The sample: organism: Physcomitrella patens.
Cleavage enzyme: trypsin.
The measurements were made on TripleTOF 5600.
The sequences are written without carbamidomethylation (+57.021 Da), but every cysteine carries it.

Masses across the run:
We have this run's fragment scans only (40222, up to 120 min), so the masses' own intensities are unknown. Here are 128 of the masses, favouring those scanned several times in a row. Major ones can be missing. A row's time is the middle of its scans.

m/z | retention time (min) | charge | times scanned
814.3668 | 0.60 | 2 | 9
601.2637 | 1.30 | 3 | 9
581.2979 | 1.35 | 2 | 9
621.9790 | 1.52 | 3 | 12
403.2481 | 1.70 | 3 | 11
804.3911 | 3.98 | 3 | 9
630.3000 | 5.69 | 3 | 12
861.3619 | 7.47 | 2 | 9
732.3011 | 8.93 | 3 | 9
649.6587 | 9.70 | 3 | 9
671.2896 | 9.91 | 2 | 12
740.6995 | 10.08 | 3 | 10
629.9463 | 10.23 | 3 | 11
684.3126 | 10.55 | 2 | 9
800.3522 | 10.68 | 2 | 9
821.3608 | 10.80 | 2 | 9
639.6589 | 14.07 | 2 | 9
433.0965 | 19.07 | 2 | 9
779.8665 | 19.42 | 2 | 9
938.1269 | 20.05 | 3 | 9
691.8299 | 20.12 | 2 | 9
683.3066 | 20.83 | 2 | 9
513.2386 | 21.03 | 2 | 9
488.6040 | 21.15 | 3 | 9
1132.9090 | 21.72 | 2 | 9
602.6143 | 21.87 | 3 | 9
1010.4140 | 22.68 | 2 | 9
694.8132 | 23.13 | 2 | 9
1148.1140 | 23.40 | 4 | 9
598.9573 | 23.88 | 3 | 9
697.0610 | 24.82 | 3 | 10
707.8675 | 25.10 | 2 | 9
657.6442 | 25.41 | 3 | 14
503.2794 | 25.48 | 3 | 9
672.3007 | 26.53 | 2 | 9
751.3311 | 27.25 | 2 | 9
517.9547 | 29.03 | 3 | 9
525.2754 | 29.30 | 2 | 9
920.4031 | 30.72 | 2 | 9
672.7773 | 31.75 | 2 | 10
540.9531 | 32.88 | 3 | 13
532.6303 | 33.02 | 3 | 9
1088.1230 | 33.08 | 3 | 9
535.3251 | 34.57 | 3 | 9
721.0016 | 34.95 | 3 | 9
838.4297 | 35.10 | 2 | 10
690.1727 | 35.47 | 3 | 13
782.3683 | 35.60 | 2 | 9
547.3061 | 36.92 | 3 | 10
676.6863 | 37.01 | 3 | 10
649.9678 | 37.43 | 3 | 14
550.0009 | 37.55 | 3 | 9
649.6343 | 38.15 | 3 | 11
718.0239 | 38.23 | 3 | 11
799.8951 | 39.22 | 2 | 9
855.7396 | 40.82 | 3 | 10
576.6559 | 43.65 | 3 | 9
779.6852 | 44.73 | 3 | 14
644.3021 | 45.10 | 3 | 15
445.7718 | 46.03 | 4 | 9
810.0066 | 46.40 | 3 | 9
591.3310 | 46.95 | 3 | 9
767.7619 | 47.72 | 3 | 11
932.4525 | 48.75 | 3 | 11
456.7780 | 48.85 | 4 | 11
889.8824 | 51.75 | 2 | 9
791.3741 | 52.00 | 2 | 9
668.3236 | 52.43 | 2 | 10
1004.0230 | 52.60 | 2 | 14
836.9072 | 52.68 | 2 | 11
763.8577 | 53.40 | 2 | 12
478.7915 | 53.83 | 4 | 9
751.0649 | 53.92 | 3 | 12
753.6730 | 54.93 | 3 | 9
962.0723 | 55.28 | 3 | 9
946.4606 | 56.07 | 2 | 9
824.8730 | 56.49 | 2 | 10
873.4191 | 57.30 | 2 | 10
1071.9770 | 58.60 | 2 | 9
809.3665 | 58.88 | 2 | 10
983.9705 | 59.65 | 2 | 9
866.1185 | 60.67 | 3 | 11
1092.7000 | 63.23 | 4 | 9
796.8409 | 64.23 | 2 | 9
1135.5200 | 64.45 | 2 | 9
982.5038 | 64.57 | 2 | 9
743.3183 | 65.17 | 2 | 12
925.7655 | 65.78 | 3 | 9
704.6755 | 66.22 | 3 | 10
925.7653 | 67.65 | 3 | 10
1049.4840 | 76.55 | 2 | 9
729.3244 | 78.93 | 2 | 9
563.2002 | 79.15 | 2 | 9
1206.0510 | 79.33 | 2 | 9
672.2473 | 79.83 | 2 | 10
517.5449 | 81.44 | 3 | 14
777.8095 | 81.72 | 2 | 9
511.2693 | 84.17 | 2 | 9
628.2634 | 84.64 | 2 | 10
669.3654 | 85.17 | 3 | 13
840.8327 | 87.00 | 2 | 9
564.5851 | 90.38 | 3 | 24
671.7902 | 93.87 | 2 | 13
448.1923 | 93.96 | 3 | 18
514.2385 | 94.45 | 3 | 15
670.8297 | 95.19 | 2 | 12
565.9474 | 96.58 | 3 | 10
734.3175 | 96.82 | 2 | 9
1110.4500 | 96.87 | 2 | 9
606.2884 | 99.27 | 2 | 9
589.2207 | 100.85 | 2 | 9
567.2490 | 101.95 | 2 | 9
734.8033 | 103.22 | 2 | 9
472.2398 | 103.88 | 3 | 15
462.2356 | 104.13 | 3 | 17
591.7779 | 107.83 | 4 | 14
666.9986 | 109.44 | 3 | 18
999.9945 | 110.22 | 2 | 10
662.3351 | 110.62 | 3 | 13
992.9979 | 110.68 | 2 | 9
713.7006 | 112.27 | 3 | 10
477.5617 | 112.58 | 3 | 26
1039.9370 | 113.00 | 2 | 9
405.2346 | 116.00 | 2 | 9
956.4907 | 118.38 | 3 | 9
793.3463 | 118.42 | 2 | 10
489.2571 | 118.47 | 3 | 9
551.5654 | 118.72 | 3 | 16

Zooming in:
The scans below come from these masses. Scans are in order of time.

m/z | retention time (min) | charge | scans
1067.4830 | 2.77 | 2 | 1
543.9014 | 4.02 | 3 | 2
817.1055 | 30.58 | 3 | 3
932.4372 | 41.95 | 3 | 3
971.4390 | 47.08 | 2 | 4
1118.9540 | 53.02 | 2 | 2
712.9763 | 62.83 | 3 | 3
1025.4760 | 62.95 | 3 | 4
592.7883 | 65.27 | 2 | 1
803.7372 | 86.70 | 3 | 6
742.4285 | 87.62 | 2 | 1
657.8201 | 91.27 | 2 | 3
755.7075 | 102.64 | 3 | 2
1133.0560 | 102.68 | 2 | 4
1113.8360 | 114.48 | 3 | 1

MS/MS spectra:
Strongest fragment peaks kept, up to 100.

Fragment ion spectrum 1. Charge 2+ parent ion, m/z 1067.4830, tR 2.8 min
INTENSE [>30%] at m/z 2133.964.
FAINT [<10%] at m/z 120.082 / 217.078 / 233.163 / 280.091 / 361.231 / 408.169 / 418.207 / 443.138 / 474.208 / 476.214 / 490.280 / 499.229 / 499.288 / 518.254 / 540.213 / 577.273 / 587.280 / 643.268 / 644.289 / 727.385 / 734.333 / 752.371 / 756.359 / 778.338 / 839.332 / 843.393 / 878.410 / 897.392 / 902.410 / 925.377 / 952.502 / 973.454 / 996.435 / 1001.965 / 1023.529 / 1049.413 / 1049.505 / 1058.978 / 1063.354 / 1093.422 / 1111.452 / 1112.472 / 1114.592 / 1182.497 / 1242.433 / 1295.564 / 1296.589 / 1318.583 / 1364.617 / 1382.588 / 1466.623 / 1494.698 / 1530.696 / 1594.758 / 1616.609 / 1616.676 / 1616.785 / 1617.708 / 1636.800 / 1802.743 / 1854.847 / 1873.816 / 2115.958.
Possible sequences:
  FIAGESFSLADAFHTPYM(ox)N | 99%
Identified fragments:
| m/z | ion |
|---|---|
| 280.091 | y(2) |
| 540.213 | y(4) |
| 925.377 | y(7) |
| 996.435 | y(8) |
| 1111.452 | y(9) |
| 1182.497 | y(10) |
| 1295.564 | y(11) |
| 1382.588 | y(12) |
| 1616.676 | y(14) |
| 1802.743 | y(16) |
| 1873.816 | y(17) |
| 518.254 | b(5) |
| 752.371 | b(7) |
| 1023.529 | b(10) |
| 1594.758 | b(15) |
| 1854.847 | b(17) |
| 476.214 | y(4)-CH4SO |
| 1093.422 | y(9)-H2O |
| 1364.617 | y(12)-H2O |
| 587.280 | b(6)-H2O |
| 233.163 | a(2) |
| 1058.978 | p-NH3 2+ |
| 2133.964 | p |
| 499.229 | internal HTPY |
| 120.082 | imm F |

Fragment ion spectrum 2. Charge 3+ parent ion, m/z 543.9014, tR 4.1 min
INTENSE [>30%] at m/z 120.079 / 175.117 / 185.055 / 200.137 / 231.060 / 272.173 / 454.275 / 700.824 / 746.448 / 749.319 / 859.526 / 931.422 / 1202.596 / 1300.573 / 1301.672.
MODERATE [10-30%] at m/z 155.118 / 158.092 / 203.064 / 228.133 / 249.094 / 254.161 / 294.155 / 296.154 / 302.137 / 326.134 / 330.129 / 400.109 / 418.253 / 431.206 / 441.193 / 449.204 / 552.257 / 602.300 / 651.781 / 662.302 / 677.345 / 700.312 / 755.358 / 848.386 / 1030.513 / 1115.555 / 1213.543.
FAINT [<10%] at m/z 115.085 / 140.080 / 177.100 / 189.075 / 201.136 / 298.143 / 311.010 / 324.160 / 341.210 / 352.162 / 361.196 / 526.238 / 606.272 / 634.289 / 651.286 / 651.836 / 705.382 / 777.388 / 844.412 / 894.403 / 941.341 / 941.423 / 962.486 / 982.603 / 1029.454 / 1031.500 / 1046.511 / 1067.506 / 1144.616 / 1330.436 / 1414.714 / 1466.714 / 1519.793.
Possible sequences:
  DDVSGFRGEDIS(ph)PR | 99%
Identified fragments:
| m/z | ion |
|---|---|
| 175.117 | y(1) |
| 272.173 | y(2) |
| 552.257 | y(4) |
| 1213.543 | y(10) |
| 1300.573 | y(11) |
| 700.312 | y(12) 2+ |
| 231.060 | b(2) |
| 330.129 | b(3) |
| 158.092 | y(1)-NH3 |
| 254.161 | y(2)-H2O |
| 454.275 | y(4)-H3PO4 |
| 755.358 | y(7)-H3PO4 |
| 1115.555 | y(10)-H3PO4 |
| 1202.596 | y(11)-H3PO4 |
| 1301.672 | y(12)-H3PO4 |
| 749.319 | y(13)-NH3 2+ |
| 203.064 | a(2) |
| 302.137 | a(3) |
| 361.196 | internal GFR |
| 120.079 | imm F |

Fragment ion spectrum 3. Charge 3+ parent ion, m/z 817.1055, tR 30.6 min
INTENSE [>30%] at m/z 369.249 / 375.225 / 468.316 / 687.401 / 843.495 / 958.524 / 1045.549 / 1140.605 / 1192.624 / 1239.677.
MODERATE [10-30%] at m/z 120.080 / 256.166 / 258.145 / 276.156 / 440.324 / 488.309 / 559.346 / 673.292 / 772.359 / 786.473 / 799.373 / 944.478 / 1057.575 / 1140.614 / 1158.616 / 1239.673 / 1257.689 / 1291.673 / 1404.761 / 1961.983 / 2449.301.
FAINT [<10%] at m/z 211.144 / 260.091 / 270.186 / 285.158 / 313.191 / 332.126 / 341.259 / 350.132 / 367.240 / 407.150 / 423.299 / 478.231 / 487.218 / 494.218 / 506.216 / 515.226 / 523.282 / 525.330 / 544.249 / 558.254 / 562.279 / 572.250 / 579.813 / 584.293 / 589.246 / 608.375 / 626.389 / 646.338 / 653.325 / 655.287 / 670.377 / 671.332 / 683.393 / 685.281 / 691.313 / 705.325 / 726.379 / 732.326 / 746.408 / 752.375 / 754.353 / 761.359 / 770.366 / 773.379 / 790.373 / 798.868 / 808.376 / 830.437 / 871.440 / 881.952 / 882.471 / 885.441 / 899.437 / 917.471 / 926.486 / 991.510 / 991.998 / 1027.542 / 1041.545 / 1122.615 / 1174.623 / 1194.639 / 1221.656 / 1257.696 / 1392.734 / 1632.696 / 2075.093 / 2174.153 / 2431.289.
Possible sequences:
  VGVLVGTGM(ox)GGLTVFSDGVQALVEK | 99%
Identified fragments:
| m/z | ion |
|---|---|
| 276.156 | y(2) |
| 375.225 | y(3) |
| 488.309 | y(4) |
| 559.346 | y(5) |
| 687.401 | y(6) |
| 786.473 | y(7) |
| 843.495 | y(8) |
| 958.524 | y(9) |
| 1045.549 | y(10) |
| 523.282 | y(10) 2+ |
| 1192.624 | y(11) |
| 1291.673 | y(12) |
| 646.338 | y(12) 2+ |
| 1392.734 | y(13) |
| 991.510 | y(20) 2+ |
| 256.166 | b(3) |
| 369.249 | b(4) |
| 468.316 | b(5) |
| 626.389 | b(7) |
| 830.437 | b(9) |
| 944.478 | b(11) |
| 1057.575 | b(12) |
| 1158.616 | b(13) |
| 1257.689 | b(14) |
| 1404.761 | b(15) |
| 1961.983 | b(21) |
| 2075.093 | b(22) |
| 2174.153 | b(23) |
| 258.145 | y(2)-H2O |
| 670.377 | y(6)-NH3 |
| 1027.542 | y(10)-H2O |
| 1174.623 | y(11)-H2O |
| 608.375 | b(7)-H2O |
| 926.486 | b(11)-H2O |
| 1140.605 | b(13)-H2O |
| 1239.677 | b(14)-H2O |
| 440.324 | a(5) |
| 2449.301 | p |
| 285.158 | internal GVQ |
| 120.080 | imm F |

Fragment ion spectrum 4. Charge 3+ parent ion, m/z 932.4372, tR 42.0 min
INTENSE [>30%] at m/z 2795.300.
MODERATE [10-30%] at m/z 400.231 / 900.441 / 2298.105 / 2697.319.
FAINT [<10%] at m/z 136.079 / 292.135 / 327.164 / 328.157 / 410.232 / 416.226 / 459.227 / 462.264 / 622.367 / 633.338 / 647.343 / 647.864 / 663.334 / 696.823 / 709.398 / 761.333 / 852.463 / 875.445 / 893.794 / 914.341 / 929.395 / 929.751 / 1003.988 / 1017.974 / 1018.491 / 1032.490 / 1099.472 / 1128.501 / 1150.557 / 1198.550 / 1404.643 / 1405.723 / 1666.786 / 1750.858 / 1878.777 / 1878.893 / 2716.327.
Possible sequences:
  LYQAEWRPASSDVYPDRPPS(ph)PGAR | 90%
Identified fragments:
| m/z | ion |
|---|---|
| 400.231 | y(4) |
| 761.333 | y(7) |
| 459.227 | y(8) 2+ |
| 1404.643 | b(12) |
| 1666.786 | b(14) |
| 1878.893 | b(16) |
| 1017.974 | b(17) 2+ |
| 1198.550 | b(20) 2+ |
| 410.232 | y(8)-H3PO4 2+ |
| 647.343 | y(12)-H3PO4 2+ |
| 1750.858 | y(17)-H3PO4 |
| 2298.105 | b(20)-H3PO4 |
| 2795.300 | p |

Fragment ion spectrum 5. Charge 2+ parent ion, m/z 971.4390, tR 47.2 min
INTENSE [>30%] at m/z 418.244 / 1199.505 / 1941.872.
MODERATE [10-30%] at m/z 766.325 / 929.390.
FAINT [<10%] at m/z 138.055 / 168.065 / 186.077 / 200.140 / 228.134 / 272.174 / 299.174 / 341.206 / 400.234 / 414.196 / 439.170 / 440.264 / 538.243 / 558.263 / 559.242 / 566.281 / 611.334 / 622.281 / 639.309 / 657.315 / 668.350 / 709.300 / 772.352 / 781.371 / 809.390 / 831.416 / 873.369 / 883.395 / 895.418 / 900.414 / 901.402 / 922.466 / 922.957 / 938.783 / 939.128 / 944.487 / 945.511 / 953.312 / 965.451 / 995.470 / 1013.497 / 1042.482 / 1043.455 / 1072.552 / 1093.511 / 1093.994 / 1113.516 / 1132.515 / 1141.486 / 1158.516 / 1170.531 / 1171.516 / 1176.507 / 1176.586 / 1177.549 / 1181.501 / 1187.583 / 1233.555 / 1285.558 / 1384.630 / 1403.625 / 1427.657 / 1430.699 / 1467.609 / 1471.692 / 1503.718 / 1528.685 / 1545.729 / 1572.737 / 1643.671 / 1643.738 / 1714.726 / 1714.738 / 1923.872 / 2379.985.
Possible sequences:
  NLADGSVDGALYGGNVS(ph)PR | 99%
Identified fragments:
| m/z | ion |
|---|---|
| 272.174 | y(2) |
| 439.170 | y(3) |
| 538.243 | y(4) |
| 709.300 | y(6) |
| 766.325 | y(7) |
| 929.390 | y(8) |
| 1042.482 | y(9) |
| 1113.516 | y(10) |
| 1170.531 | y(11) |
| 1285.558 | y(12) |
| 1384.630 | y(13) |
| 1528.685 | y(15) |
| 1643.738 | y(16) |
| 1714.738 | y(17) |
| 228.134 | b(2) |
| 299.174 | b(3) |
| 414.196 | b(4) |
| 657.315 | b(7) |
| 772.352 | b(8) |
| 900.414 | b(10) |
| 1013.497 | b(11) |
| 1233.555 | b(13) |
| 1503.718 | b(16) |
| 440.264 | y(4)-H3PO4 |
| 611.334 | y(6)-H3PO4 |
| 668.350 | y(7)-H3PO4 |
| 831.416 | y(8)-H3PO4 |
| 944.487 | y(9)-H3PO4 |
| 1072.552 | y(11)-H3PO4 |
| 1187.583 | y(12)-H3PO4 |
| 1430.699 | y(15)-H3PO4 |
| 1545.729 | y(16)-H3PO4 |
| 639.309 | b(7)-H2O |
| 883.395 | b(10)-NH3 |
| 995.470 | b(11)-H2O |
| 1572.737 | b(17)-H3PO4 |
| 200.140 | a(2) |
| 922.466 | p-H3PO4 2+ |
| 1941.872 | p |

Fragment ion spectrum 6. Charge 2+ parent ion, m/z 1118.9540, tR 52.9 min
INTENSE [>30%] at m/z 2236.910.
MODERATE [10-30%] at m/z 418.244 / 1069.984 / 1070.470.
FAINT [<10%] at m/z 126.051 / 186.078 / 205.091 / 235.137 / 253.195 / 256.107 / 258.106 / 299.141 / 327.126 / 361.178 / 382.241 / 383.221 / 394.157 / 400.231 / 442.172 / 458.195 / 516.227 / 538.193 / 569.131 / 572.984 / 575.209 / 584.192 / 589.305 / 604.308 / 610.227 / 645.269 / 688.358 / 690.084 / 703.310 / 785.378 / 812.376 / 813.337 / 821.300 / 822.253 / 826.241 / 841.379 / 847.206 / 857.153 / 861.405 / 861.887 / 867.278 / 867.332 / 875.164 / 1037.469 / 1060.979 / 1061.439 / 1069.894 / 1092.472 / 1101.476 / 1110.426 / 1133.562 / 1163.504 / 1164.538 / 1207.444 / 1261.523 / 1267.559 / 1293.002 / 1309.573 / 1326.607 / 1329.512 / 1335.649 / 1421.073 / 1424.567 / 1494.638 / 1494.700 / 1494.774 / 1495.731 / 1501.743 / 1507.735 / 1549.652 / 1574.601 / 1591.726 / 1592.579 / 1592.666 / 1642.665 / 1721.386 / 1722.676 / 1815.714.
Possible sequences:
  WGDTANPAYGSFS(ph)DHQFTR | 65%
  WGDTANPAYGS(ph)FSDHQFTR | 20%
The fragments leave the site open.
Identified fragments (top candidate):
| m/z | ion |
|---|---|
| 688.358 | y(5) |
| 1261.523 | y(10) |
| 1424.567 | y(11) |
| 1592.666 | y(13) |
| 645.269 | b(6) |
| 813.337 | b(8) |
| 1267.559 | b(12) |
| 785.378 | y(6)-H2O |
| 1163.504 | y(10)-H3PO4 |
| 1326.607 | y(11)-H3PO4 |
| 1494.700 | y(13)-H3PO4 |
| 442.172 | b(4)-H2O |
| 1069.984 | p-H3PO4 2+ |
| 1110.426 | p-NH3 2+ |

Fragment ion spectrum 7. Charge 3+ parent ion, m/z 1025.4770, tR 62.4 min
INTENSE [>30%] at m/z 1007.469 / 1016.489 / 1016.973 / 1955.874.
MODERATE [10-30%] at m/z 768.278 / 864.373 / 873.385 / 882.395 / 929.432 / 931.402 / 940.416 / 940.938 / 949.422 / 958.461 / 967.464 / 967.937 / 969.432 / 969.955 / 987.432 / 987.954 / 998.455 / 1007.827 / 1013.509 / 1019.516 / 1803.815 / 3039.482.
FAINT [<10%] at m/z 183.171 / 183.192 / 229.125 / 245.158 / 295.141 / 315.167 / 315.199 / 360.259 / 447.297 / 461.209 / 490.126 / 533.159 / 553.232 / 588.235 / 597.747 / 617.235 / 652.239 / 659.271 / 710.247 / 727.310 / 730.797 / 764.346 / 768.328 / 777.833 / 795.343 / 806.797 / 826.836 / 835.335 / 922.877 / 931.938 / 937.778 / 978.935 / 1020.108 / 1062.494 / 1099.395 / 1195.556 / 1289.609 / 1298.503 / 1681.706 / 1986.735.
Possible sequences: unassigned

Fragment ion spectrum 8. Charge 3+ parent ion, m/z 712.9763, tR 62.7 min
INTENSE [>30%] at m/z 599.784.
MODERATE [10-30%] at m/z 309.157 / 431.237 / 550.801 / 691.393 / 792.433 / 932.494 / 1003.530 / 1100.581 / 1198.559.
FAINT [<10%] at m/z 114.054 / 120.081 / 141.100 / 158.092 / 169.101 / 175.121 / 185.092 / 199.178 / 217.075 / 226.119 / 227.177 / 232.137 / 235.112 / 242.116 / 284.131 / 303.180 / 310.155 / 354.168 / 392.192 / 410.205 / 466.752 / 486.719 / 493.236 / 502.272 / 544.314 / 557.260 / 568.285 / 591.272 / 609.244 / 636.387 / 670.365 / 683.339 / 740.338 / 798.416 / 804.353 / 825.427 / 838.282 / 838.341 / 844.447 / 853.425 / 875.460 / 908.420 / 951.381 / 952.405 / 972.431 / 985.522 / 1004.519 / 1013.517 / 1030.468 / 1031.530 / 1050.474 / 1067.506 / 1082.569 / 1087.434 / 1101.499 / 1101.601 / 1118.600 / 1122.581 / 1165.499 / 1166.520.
Possible sequences:
  RNDS(ph)IDGLVDPAFM(ox)SM(ox)TR | 90%
Identified fragments:
| m/z | ion |
|---|---|
| 175.121 | y(1) |
| 804.353 | y(6) |
| 972.431 | y(8) |
| 486.719 | y(8) 2+ |
| 1087.434 | y(9) |
| 951.381 | b(8) |
| 1050.474 | b(9) |
| 1165.499 | b(10) |
| 158.092 | y(1)-NH3 |
| 568.285 | b(5)-H3PO4 |
| 740.338 | b(7)-H3PO4 |
| 853.425 | b(8)-H3PO4 |
| 1067.506 | b(10)-H3PO4 |
| 120.081 | imm F |

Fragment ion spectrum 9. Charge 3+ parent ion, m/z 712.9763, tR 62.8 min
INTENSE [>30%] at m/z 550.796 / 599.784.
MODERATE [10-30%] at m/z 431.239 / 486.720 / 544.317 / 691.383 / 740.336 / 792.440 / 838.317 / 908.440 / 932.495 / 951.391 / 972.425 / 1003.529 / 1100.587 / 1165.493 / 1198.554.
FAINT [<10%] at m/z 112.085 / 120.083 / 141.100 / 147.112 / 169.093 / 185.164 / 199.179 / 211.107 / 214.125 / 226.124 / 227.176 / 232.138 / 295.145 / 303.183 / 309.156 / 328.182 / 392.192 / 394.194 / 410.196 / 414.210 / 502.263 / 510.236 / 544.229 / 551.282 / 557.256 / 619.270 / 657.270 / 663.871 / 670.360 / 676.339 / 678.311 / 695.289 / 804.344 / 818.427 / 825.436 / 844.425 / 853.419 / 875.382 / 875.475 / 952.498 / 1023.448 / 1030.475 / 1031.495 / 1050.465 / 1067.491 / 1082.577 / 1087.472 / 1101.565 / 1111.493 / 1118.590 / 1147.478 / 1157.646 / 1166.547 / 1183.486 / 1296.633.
The same precursor as scan 8 and at about the same time. Recurring here: that scan's b(8), b(9), b(10), y(6), y(8) and y(8) 2+.
Possible sequences:
  RNDS(ph)IDGLVDPAFM(ox)SM(ox)TR | 90%
Identified fragments:
| m/z | ion |
|---|---|
| 510.236 | y(4) |
| 657.270 | y(5) |
| 804.344 | y(6) |
| 875.382 | y(7) |
| 972.425 | y(8) |
| 486.720 | y(8) 2+ |
| 1087.472 | y(9) |
| 544.229 | y(9) 2+ |
| 838.317 | b(7) |
| 951.391 | b(8) |
| 1050.465 | b(9) |
| 1165.493 | b(10) |
| 740.336 | b(7)-H3PO4 |
| 853.419 | b(8)-H3PO4 |
| 952.498 | b(9)-H3PO4 |
| 1067.491 | b(10)-H3PO4 |
| 1147.478 | b(10)-H2O |
| 120.083 | imm F |

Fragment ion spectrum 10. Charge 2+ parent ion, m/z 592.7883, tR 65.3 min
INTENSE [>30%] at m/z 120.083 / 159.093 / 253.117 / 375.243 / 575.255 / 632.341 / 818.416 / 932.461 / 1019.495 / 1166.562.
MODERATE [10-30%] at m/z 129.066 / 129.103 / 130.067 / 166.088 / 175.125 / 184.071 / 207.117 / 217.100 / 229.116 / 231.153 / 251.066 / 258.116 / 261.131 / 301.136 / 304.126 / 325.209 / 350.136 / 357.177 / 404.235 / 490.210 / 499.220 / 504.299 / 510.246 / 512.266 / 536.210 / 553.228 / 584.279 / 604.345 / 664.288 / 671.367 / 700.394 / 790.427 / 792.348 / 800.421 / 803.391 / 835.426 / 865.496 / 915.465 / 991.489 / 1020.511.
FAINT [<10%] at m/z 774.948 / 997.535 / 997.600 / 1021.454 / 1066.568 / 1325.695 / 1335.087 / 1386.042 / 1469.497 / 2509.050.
Possible sequences:
  KFVEGAWNSF | 98%
Identified fragments:
| m/z | ion |
|---|---|
| 166.088 | y(1) |
| 253.117 | y(2) |
| 375.243 | b(3) |
| 632.341 | b(6) |
| 818.416 | b(7) |
| 932.461 | b(8) |
| 1019.495 | b(9) |
| 510.246 | b(9) 2+ |
| 350.136 | y(3)-NH3 |
| 536.210 | y(4)-NH3 |
| 800.421 | b(7)-H2O |
| 604.345 | a(6) |
| 790.427 | a(7) |
| 584.279 | p-NH3 2+ |
| 129.066 | internal GA |
| 229.116 | internal VE |
| 357.177 | internal VEGA |
| 120.083 | imm F |
| 159.093 | imm W |

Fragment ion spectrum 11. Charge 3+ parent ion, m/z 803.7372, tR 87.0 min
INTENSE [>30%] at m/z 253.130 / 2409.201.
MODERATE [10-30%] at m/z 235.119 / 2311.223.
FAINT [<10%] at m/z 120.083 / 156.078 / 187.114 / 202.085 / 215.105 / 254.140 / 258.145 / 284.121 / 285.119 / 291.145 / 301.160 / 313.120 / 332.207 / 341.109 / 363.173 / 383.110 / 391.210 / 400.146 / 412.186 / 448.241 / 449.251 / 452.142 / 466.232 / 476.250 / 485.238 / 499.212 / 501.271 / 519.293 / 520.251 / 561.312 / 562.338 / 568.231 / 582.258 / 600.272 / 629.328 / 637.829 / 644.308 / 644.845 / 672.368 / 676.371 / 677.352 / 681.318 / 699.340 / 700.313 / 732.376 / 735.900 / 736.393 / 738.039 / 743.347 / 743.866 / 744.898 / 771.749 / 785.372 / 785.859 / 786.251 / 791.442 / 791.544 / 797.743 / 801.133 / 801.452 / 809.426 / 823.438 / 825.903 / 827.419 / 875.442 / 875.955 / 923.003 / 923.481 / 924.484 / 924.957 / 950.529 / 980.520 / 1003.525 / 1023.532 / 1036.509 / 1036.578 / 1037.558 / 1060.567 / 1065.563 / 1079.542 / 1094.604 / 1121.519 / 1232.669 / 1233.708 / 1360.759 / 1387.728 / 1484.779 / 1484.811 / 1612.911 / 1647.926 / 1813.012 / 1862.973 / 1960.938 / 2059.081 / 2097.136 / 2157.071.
Possible sequences:
  VDS(ph)QSSLKPVGHGITFNLPVPH | 95%
Identified fragments:
| m/z | ion |
|---|---|
| 156.078 | y(1) |
| 253.130 | y(2) |
| 449.251 | y(4) |
| 562.338 | y(5) |
| 676.371 | y(6) |
| 823.438 | y(7) |
| 924.484 | y(8) |
| 1037.558 | y(9) |
| 519.293 | y(9) 2+ |
| 1094.604 | y(10) |
| 644.845 | y(12) 2+ |
| 1387.728 | y(13) |
| 1484.811 | y(14) |
| 1612.911 | y(15) |
| 1813.012 | y(17) |
| 950.529 | y(18) 2+ |
| 732.376 | y(20) 3+ |
| 215.105 | b(2) |
| 1121.519 | b(10) |
| 743.347 | b(14) 2+ |
| 1960.938 | b(18) |
| 2157.071 | b(20) |
| 235.119 | y(2)-H2O |
| 2097.136 | y(20)-H3PO4 |
| 284.121 | b(3)-H3PO4 |
| 412.186 | b(4)-H3PO4 |
| 499.212 | b(5)-H3PO4 |
| 699.340 | b(7)-H3PO4 |
| 827.419 | b(8)-H3PO4 |
| 1023.532 | b(10)-H3PO4 |
| 637.829 | b(13)-H3PO4 2+ |
| 744.898 | b(15)-H3PO4 2+ |
| 785.372 | b(15)-NH3 2+ |
| 875.442 | b(17)-H3PO4 2+ |
| 1862.973 | b(18)-H3PO4 |
| 980.520 | b(19)-H3PO4 2+ |
| 2059.081 | b(20)-H3PO4 |
| 797.743 | p-H2O 3+ |
| 2409.201 | p |
| 391.210 | internal PVGH |
| 476.250 | internal ITFN |
| 561.312 | internal PVGHGI |
| 120.083 | imm F |

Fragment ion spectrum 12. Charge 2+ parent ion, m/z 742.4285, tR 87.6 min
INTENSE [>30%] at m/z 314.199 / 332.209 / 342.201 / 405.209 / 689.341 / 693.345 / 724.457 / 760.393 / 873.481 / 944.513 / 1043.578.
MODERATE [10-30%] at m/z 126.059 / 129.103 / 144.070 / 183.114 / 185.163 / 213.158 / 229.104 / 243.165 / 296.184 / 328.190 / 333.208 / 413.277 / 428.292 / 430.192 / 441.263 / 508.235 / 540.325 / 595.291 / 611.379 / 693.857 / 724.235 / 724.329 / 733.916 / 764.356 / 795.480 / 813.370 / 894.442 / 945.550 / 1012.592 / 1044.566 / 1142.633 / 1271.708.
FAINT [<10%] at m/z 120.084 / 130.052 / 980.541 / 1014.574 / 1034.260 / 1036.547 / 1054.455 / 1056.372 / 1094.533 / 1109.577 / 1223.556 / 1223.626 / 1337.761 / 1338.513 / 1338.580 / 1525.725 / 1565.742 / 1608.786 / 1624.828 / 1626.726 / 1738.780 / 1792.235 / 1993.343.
Possible sequences:
  LVEVVAIANAVSGNK | 99%
Identified fragments:
| m/z | ion |
|---|---|
| 405.209 | y(4) |
| 760.393 | y(8) |
| 873.481 | y(9) |
| 944.513 | y(10) |
| 1043.578 | y(11) |
| 1142.633 | y(12) |
| 1271.708 | y(13) |
| 213.158 | b(2) |
| 342.201 | b(3) |
| 441.263 | b(4) |
| 611.379 | b(6) |
| 724.457 | b(7) |
| 1337.761 | b(14) |
| 129.103 | y(1)-H2O |
| 185.163 | a(2) |
| 413.277 | a(4) |
| 733.916 | p-NH3 2+ |

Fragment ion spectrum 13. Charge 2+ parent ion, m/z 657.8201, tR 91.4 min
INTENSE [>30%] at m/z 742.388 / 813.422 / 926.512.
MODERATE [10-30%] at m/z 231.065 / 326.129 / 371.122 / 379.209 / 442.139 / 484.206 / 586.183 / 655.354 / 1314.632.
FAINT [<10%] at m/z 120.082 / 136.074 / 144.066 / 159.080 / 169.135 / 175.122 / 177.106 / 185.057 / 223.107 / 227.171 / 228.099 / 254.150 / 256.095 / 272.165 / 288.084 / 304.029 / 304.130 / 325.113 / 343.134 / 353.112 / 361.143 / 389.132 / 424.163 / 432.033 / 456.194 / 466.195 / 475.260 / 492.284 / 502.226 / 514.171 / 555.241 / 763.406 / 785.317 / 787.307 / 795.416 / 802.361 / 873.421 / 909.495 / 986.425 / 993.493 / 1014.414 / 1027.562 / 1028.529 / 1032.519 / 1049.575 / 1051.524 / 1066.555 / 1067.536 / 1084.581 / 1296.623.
Possible sequences:
  DDGTLASYIGFR | 99%
Identified fragments:
| m/z | ion |
|---|---|
| 175.122 | y(1) |
| 379.209 | y(3) |
| 492.284 | y(4) |
| 655.354 | y(5) |
| 742.388 | y(6) |
| 813.422 | y(7) |
| 926.512 | y(8) |
| 1027.562 | y(9) |
| 1084.581 | y(10) |
| 231.065 | b(2) |
| 288.084 | b(3) |
| 389.132 | b(4) |
| 475.260 | y(4)-NH3 |
| 795.416 | y(7)-H2O |
| 909.495 | y(8)-NH3 |
| 1066.555 | y(10)-H2O |
| 1067.536 | y(10)-NH3 |
| 371.122 | b(4)-H2O |
| 484.206 | b(5)-H2O |
| 555.241 | b(6)-H2O |
| 1314.632 | p |
| 120.082 | imm F |
| 136.074 | imm Y |

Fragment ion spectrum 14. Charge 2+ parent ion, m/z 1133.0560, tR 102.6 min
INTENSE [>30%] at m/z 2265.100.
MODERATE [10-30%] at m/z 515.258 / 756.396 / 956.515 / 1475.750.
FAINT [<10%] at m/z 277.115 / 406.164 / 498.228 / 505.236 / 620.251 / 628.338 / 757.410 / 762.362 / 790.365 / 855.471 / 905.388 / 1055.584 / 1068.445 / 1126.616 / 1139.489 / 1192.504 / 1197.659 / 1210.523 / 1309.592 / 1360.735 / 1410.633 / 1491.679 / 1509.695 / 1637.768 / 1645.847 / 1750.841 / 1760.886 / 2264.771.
Possible sequences:
  FEEVDGIDYAAVTVQLPGGER | 99%
Identified fragments:
| m/z | ion |
|---|---|
| 515.258 | y(5) |
| 628.338 | y(6) |
| 756.396 | y(7) |
| 855.471 | y(8) |
| 956.515 | y(9) |
| 1055.584 | y(10) |
| 1126.616 | y(11) |
| 1197.659 | y(12) |
| 1360.735 | y(13) |
| 1475.750 | y(14) |
| 1645.847 | y(16) |
| 1760.886 | y(17) |
| 277.115 | b(2) |
| 406.164 | b(3) |
| 505.236 | b(4) |
| 620.251 | b(5) |
| 790.365 | b(7) |
| 905.388 | b(8) |
| 1068.445 | b(9) |
| 1139.489 | b(10) |
| 1210.523 | b(11) |
| 1309.592 | b(12) |
| 1410.633 | b(13) |
| 1509.695 | b(14) |
| 1637.768 | b(15) |
| 1750.841 | b(16) |
| 498.228 | y(5)-NH3 |
| 1192.504 | b(11)-H2O |
| 1491.679 | b(14)-H2O |
| 762.362 | a(7) |
| 2265.100 | p |

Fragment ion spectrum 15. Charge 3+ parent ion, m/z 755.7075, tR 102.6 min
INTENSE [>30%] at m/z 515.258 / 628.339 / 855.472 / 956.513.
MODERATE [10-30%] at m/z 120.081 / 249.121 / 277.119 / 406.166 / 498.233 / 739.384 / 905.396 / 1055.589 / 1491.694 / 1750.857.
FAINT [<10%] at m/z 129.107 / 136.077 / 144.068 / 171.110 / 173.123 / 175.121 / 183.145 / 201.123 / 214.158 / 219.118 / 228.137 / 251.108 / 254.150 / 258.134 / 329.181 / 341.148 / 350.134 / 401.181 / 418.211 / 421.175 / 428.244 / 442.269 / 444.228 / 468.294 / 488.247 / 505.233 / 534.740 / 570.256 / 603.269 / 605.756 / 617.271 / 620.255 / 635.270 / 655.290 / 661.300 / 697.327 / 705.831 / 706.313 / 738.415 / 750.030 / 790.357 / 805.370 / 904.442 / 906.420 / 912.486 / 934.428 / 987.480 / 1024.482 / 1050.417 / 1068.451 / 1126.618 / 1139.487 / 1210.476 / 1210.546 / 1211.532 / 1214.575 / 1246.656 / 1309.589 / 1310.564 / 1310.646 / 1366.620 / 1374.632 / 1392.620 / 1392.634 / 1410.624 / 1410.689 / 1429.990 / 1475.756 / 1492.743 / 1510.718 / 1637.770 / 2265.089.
Same neutral mass as scan 14, at another charge and at about the same time. Shared peaks include that scan's b(16), y(5), y(6), y(8), y(9), y(10), y(11) and y(14).
Possible sequences:
  FEEVDGIDYAAVTVQLPGGER | 99%
Identified fragments:
| m/z | ion |
|---|---|
| 175.121 | y(1) |
| 418.211 | y(4) |
| 515.258 | y(5) |
| 258.134 | y(5) 2+ |
| 628.339 | y(6) |
| 855.472 | y(8) |
| 428.244 | y(8) 2+ |
| 956.513 | y(9) |
| 1055.589 | y(10) |
| 1126.618 | y(11) |
| 1475.756 | y(14) |
| 277.119 | b(2) |
| 406.166 | b(3) |
| 505.233 | b(4) |
| 620.255 | b(5) |
| 790.357 | b(7) |
| 905.396 | b(8) |
| 1068.451 | b(9) |
| 1139.487 | b(10) |
| 1210.546 | b(11) |
| 1309.589 | b(12) |
| 1410.624 | b(13) |
| 1637.770 | b(15) |
| 1750.857 | b(16) |
| 401.181 | y(4)-NH3 |
| 498.233 | y(5)-NH3 |
| 739.384 | y(7)-NH3 |
| 1392.634 | b(13)-H2O |
| 1491.694 | b(14)-H2O |
| 249.121 | a(2) |
| 750.030 | p-NH3 3+ |
| 201.123 | internal VT |
| 228.137 | internal VQ |
| 329.181 | internal TVQ |
| 341.148 | internal PGGE |
| 350.134 | internal DYA |
| 421.175 | internal DYAA |
| 442.269 | internal TVQL |
| 120.081 | imm F |
| 136.077 | imm Y |

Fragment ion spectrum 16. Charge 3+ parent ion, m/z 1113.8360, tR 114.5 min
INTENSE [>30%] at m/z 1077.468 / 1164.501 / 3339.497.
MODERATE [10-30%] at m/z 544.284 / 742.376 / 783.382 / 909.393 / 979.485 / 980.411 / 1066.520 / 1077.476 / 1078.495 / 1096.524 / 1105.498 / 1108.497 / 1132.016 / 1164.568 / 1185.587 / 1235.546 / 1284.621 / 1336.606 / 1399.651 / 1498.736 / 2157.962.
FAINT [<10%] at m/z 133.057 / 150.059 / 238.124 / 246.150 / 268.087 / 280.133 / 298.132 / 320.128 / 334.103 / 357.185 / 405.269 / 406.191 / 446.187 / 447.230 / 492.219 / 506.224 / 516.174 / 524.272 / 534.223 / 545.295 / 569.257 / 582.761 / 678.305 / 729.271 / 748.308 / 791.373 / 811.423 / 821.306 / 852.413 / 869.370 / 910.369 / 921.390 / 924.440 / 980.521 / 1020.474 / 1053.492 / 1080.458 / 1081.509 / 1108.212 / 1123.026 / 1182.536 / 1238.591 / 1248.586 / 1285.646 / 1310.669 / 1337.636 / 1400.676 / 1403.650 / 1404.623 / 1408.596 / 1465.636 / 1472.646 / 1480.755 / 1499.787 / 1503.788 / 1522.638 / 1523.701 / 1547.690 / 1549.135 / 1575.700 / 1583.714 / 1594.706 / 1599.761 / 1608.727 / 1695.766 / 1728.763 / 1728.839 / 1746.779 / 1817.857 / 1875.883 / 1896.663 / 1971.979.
Possible sequences:
  DVGPAETLSSEVVDVTM(ox)ADATASPAS(ph)PTPSNAR | 98%
Identified fragments:
| m/z | ion |
|---|---|
| 447.230 | y(4) |
| 544.284 | y(5) |
| 742.376 | y(7) |
| 909.393 | y(8) |
| 980.411 | y(9) |
| 1077.476 | y(10) |
| 1164.501 | y(11) |
| 582.761 | y(11) 2+ |
| 1235.546 | y(12) |
| 1336.606 | y(13) |
| 1522.638 | y(15) |
| 921.390 | y(18) 2+ |
| 569.257 | b(6) |
| 783.382 | b(8) |
| 1284.621 | b(13) |
| 1399.651 | b(14) |
| 1498.736 | b(15) |
| 1599.761 | b(16) |
| 1746.779 | b(17) |
| 1817.857 | b(18) |
| 446.187 | y(8)-H2O 2+ |
| 979.485 | y(10)-H3PO4 |
| 1066.520 | y(11)-H3PO4 |
| 1238.591 | y(13)-H3PO4 |
| 1575.700 | y(16)-H2O |
| 852.413 | b(9)-H2O |
| 2157.962 | b(22)-H2O |
| 3339.497 | p |
| 320.128 | internal TM(ox)A |

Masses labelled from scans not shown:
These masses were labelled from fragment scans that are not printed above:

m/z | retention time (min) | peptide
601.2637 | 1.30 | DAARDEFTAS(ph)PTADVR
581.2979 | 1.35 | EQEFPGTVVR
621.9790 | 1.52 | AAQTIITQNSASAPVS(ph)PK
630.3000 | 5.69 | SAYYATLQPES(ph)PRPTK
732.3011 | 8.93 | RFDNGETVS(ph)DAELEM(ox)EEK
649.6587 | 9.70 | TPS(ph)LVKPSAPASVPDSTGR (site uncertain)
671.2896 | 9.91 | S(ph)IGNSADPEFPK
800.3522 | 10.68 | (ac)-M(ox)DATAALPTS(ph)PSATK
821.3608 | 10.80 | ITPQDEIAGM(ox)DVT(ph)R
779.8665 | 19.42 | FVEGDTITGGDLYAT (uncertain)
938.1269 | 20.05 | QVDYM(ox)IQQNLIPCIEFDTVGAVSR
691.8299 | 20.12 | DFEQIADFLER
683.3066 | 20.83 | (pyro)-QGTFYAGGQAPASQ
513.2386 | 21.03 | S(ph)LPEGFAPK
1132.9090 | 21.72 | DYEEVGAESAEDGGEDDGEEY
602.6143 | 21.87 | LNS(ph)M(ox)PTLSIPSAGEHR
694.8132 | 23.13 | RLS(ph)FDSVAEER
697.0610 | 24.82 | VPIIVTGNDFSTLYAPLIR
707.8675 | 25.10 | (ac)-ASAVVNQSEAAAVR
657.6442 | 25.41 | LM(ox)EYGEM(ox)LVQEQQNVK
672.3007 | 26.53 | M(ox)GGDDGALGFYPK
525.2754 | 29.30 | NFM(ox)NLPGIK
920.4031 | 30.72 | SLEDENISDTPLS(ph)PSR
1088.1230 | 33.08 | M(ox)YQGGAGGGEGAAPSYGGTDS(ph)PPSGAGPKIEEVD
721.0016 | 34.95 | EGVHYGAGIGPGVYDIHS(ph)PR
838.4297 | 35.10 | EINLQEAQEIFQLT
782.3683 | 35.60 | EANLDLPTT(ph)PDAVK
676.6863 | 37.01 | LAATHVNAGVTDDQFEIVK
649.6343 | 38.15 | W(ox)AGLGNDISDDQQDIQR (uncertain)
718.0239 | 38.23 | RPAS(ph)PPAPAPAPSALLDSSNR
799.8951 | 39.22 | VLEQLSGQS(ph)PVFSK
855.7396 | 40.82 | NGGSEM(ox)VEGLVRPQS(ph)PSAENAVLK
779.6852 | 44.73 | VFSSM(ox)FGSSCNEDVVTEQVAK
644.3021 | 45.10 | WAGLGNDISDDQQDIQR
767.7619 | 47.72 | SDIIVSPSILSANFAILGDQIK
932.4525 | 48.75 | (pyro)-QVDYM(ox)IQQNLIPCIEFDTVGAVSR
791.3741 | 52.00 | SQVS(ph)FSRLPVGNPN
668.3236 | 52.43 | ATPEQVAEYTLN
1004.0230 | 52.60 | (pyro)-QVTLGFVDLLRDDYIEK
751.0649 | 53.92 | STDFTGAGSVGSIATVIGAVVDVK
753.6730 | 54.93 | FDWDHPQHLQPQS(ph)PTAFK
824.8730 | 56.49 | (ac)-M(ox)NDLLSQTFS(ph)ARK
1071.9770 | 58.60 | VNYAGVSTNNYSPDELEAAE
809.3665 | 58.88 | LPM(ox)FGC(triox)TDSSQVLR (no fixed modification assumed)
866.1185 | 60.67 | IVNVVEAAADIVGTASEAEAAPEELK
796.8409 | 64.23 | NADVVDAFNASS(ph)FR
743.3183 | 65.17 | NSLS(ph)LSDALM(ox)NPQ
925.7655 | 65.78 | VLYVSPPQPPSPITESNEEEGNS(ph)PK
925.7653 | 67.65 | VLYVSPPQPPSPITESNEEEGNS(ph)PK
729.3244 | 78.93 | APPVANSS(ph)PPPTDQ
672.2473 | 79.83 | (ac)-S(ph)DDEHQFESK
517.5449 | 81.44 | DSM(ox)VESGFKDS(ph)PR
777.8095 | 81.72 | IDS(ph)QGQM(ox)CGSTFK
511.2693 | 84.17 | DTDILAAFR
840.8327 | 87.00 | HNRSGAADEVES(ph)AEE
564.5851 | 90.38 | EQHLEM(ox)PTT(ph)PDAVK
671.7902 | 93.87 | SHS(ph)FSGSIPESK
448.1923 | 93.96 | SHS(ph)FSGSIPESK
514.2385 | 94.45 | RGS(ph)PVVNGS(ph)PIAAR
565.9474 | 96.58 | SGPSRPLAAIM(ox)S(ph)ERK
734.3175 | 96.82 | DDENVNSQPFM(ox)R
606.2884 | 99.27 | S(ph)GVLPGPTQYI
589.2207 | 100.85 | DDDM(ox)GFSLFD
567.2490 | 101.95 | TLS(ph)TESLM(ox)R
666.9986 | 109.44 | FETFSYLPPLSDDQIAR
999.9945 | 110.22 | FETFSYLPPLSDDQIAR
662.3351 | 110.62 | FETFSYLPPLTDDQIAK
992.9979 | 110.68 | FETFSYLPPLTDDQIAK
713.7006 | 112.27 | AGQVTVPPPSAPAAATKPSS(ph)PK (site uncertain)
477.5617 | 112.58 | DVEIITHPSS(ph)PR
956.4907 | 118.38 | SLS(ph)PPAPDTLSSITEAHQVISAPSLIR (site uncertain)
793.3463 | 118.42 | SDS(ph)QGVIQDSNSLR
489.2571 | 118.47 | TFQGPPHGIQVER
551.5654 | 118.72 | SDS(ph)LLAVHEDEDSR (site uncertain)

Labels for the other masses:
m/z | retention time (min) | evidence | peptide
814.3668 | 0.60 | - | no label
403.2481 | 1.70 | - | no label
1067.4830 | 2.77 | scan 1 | FIAGESFSLADAFHTPYM(ox)N
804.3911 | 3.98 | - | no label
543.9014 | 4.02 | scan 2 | DDVSGFRGEDIS(ph)PR
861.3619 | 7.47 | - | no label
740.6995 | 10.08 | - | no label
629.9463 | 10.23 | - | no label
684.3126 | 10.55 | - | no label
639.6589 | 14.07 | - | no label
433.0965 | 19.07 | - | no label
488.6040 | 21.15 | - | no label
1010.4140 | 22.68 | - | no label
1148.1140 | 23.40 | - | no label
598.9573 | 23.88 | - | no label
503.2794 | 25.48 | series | probably a PEG-type polymer or detergent, in a series with steps of C2H4O
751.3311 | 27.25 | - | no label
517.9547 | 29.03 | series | probably a PEG-type polymer or detergent, in a series with steps of C2H4O
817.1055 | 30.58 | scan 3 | VGVLVGTGM(ox)GGLTVFSDGVQALVEK
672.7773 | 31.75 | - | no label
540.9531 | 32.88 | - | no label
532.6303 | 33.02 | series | probably a PEG-type polymer or detergent, in a series with steps of C2H4O
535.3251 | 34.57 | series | probably a PEG-type polymer or detergent, in a series with steps of C2H4O
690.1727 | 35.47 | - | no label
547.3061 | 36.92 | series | probably a PEG-type polymer or detergent, in a series with steps of C2H4O
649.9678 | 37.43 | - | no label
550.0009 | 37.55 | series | probably a PEG-type polymer or detergent, in a series with steps of C2H4O
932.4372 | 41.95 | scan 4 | LYQAEWRPASSDVYPDRPPS(ph)PGAR
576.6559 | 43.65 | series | probably a PEG-type polymer or detergent, in a series with steps of C2H4O
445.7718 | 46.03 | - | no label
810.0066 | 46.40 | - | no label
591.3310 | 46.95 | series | probably a PEG-type polymer or detergent, in a series with steps of C2H4O
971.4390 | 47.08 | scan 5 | NLADGSVDGALYGGNVS(ph)PR
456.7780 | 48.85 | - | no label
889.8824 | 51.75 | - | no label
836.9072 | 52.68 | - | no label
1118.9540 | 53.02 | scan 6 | WGDTANPAYGSFS(ph)DHQFTR (site uncertain)
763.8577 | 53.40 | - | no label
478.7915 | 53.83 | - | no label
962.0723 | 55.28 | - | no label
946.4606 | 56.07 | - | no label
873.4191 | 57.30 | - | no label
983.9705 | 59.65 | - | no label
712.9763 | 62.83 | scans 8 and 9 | RNDS(ph)IDGLVDPAFM(ox)SM(ox)TR
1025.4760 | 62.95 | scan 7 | no label
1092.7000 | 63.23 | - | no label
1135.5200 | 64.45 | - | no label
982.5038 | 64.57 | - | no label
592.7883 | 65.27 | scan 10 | KFVEGAWNSF
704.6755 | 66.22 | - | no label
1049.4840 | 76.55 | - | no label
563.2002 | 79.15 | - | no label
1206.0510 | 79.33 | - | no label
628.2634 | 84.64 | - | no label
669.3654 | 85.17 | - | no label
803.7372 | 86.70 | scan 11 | VDS(ph)QSSLKPVGHGITFNLPVPH
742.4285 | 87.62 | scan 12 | LVEVVAIANAVSGNK
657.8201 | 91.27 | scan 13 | DDGTLASYIGFR
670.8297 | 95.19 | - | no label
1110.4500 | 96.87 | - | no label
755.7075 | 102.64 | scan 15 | FEEVDGIDYAAVTVQLPGGER
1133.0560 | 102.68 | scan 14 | FEEVDGIDYAAVTVQLPGGER
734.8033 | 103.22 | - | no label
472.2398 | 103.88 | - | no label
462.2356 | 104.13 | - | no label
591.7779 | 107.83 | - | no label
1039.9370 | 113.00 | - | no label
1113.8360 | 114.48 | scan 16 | DVGPAETLSSEVVDVTM(ox)ADATASPAS(ph)PTPSNAR
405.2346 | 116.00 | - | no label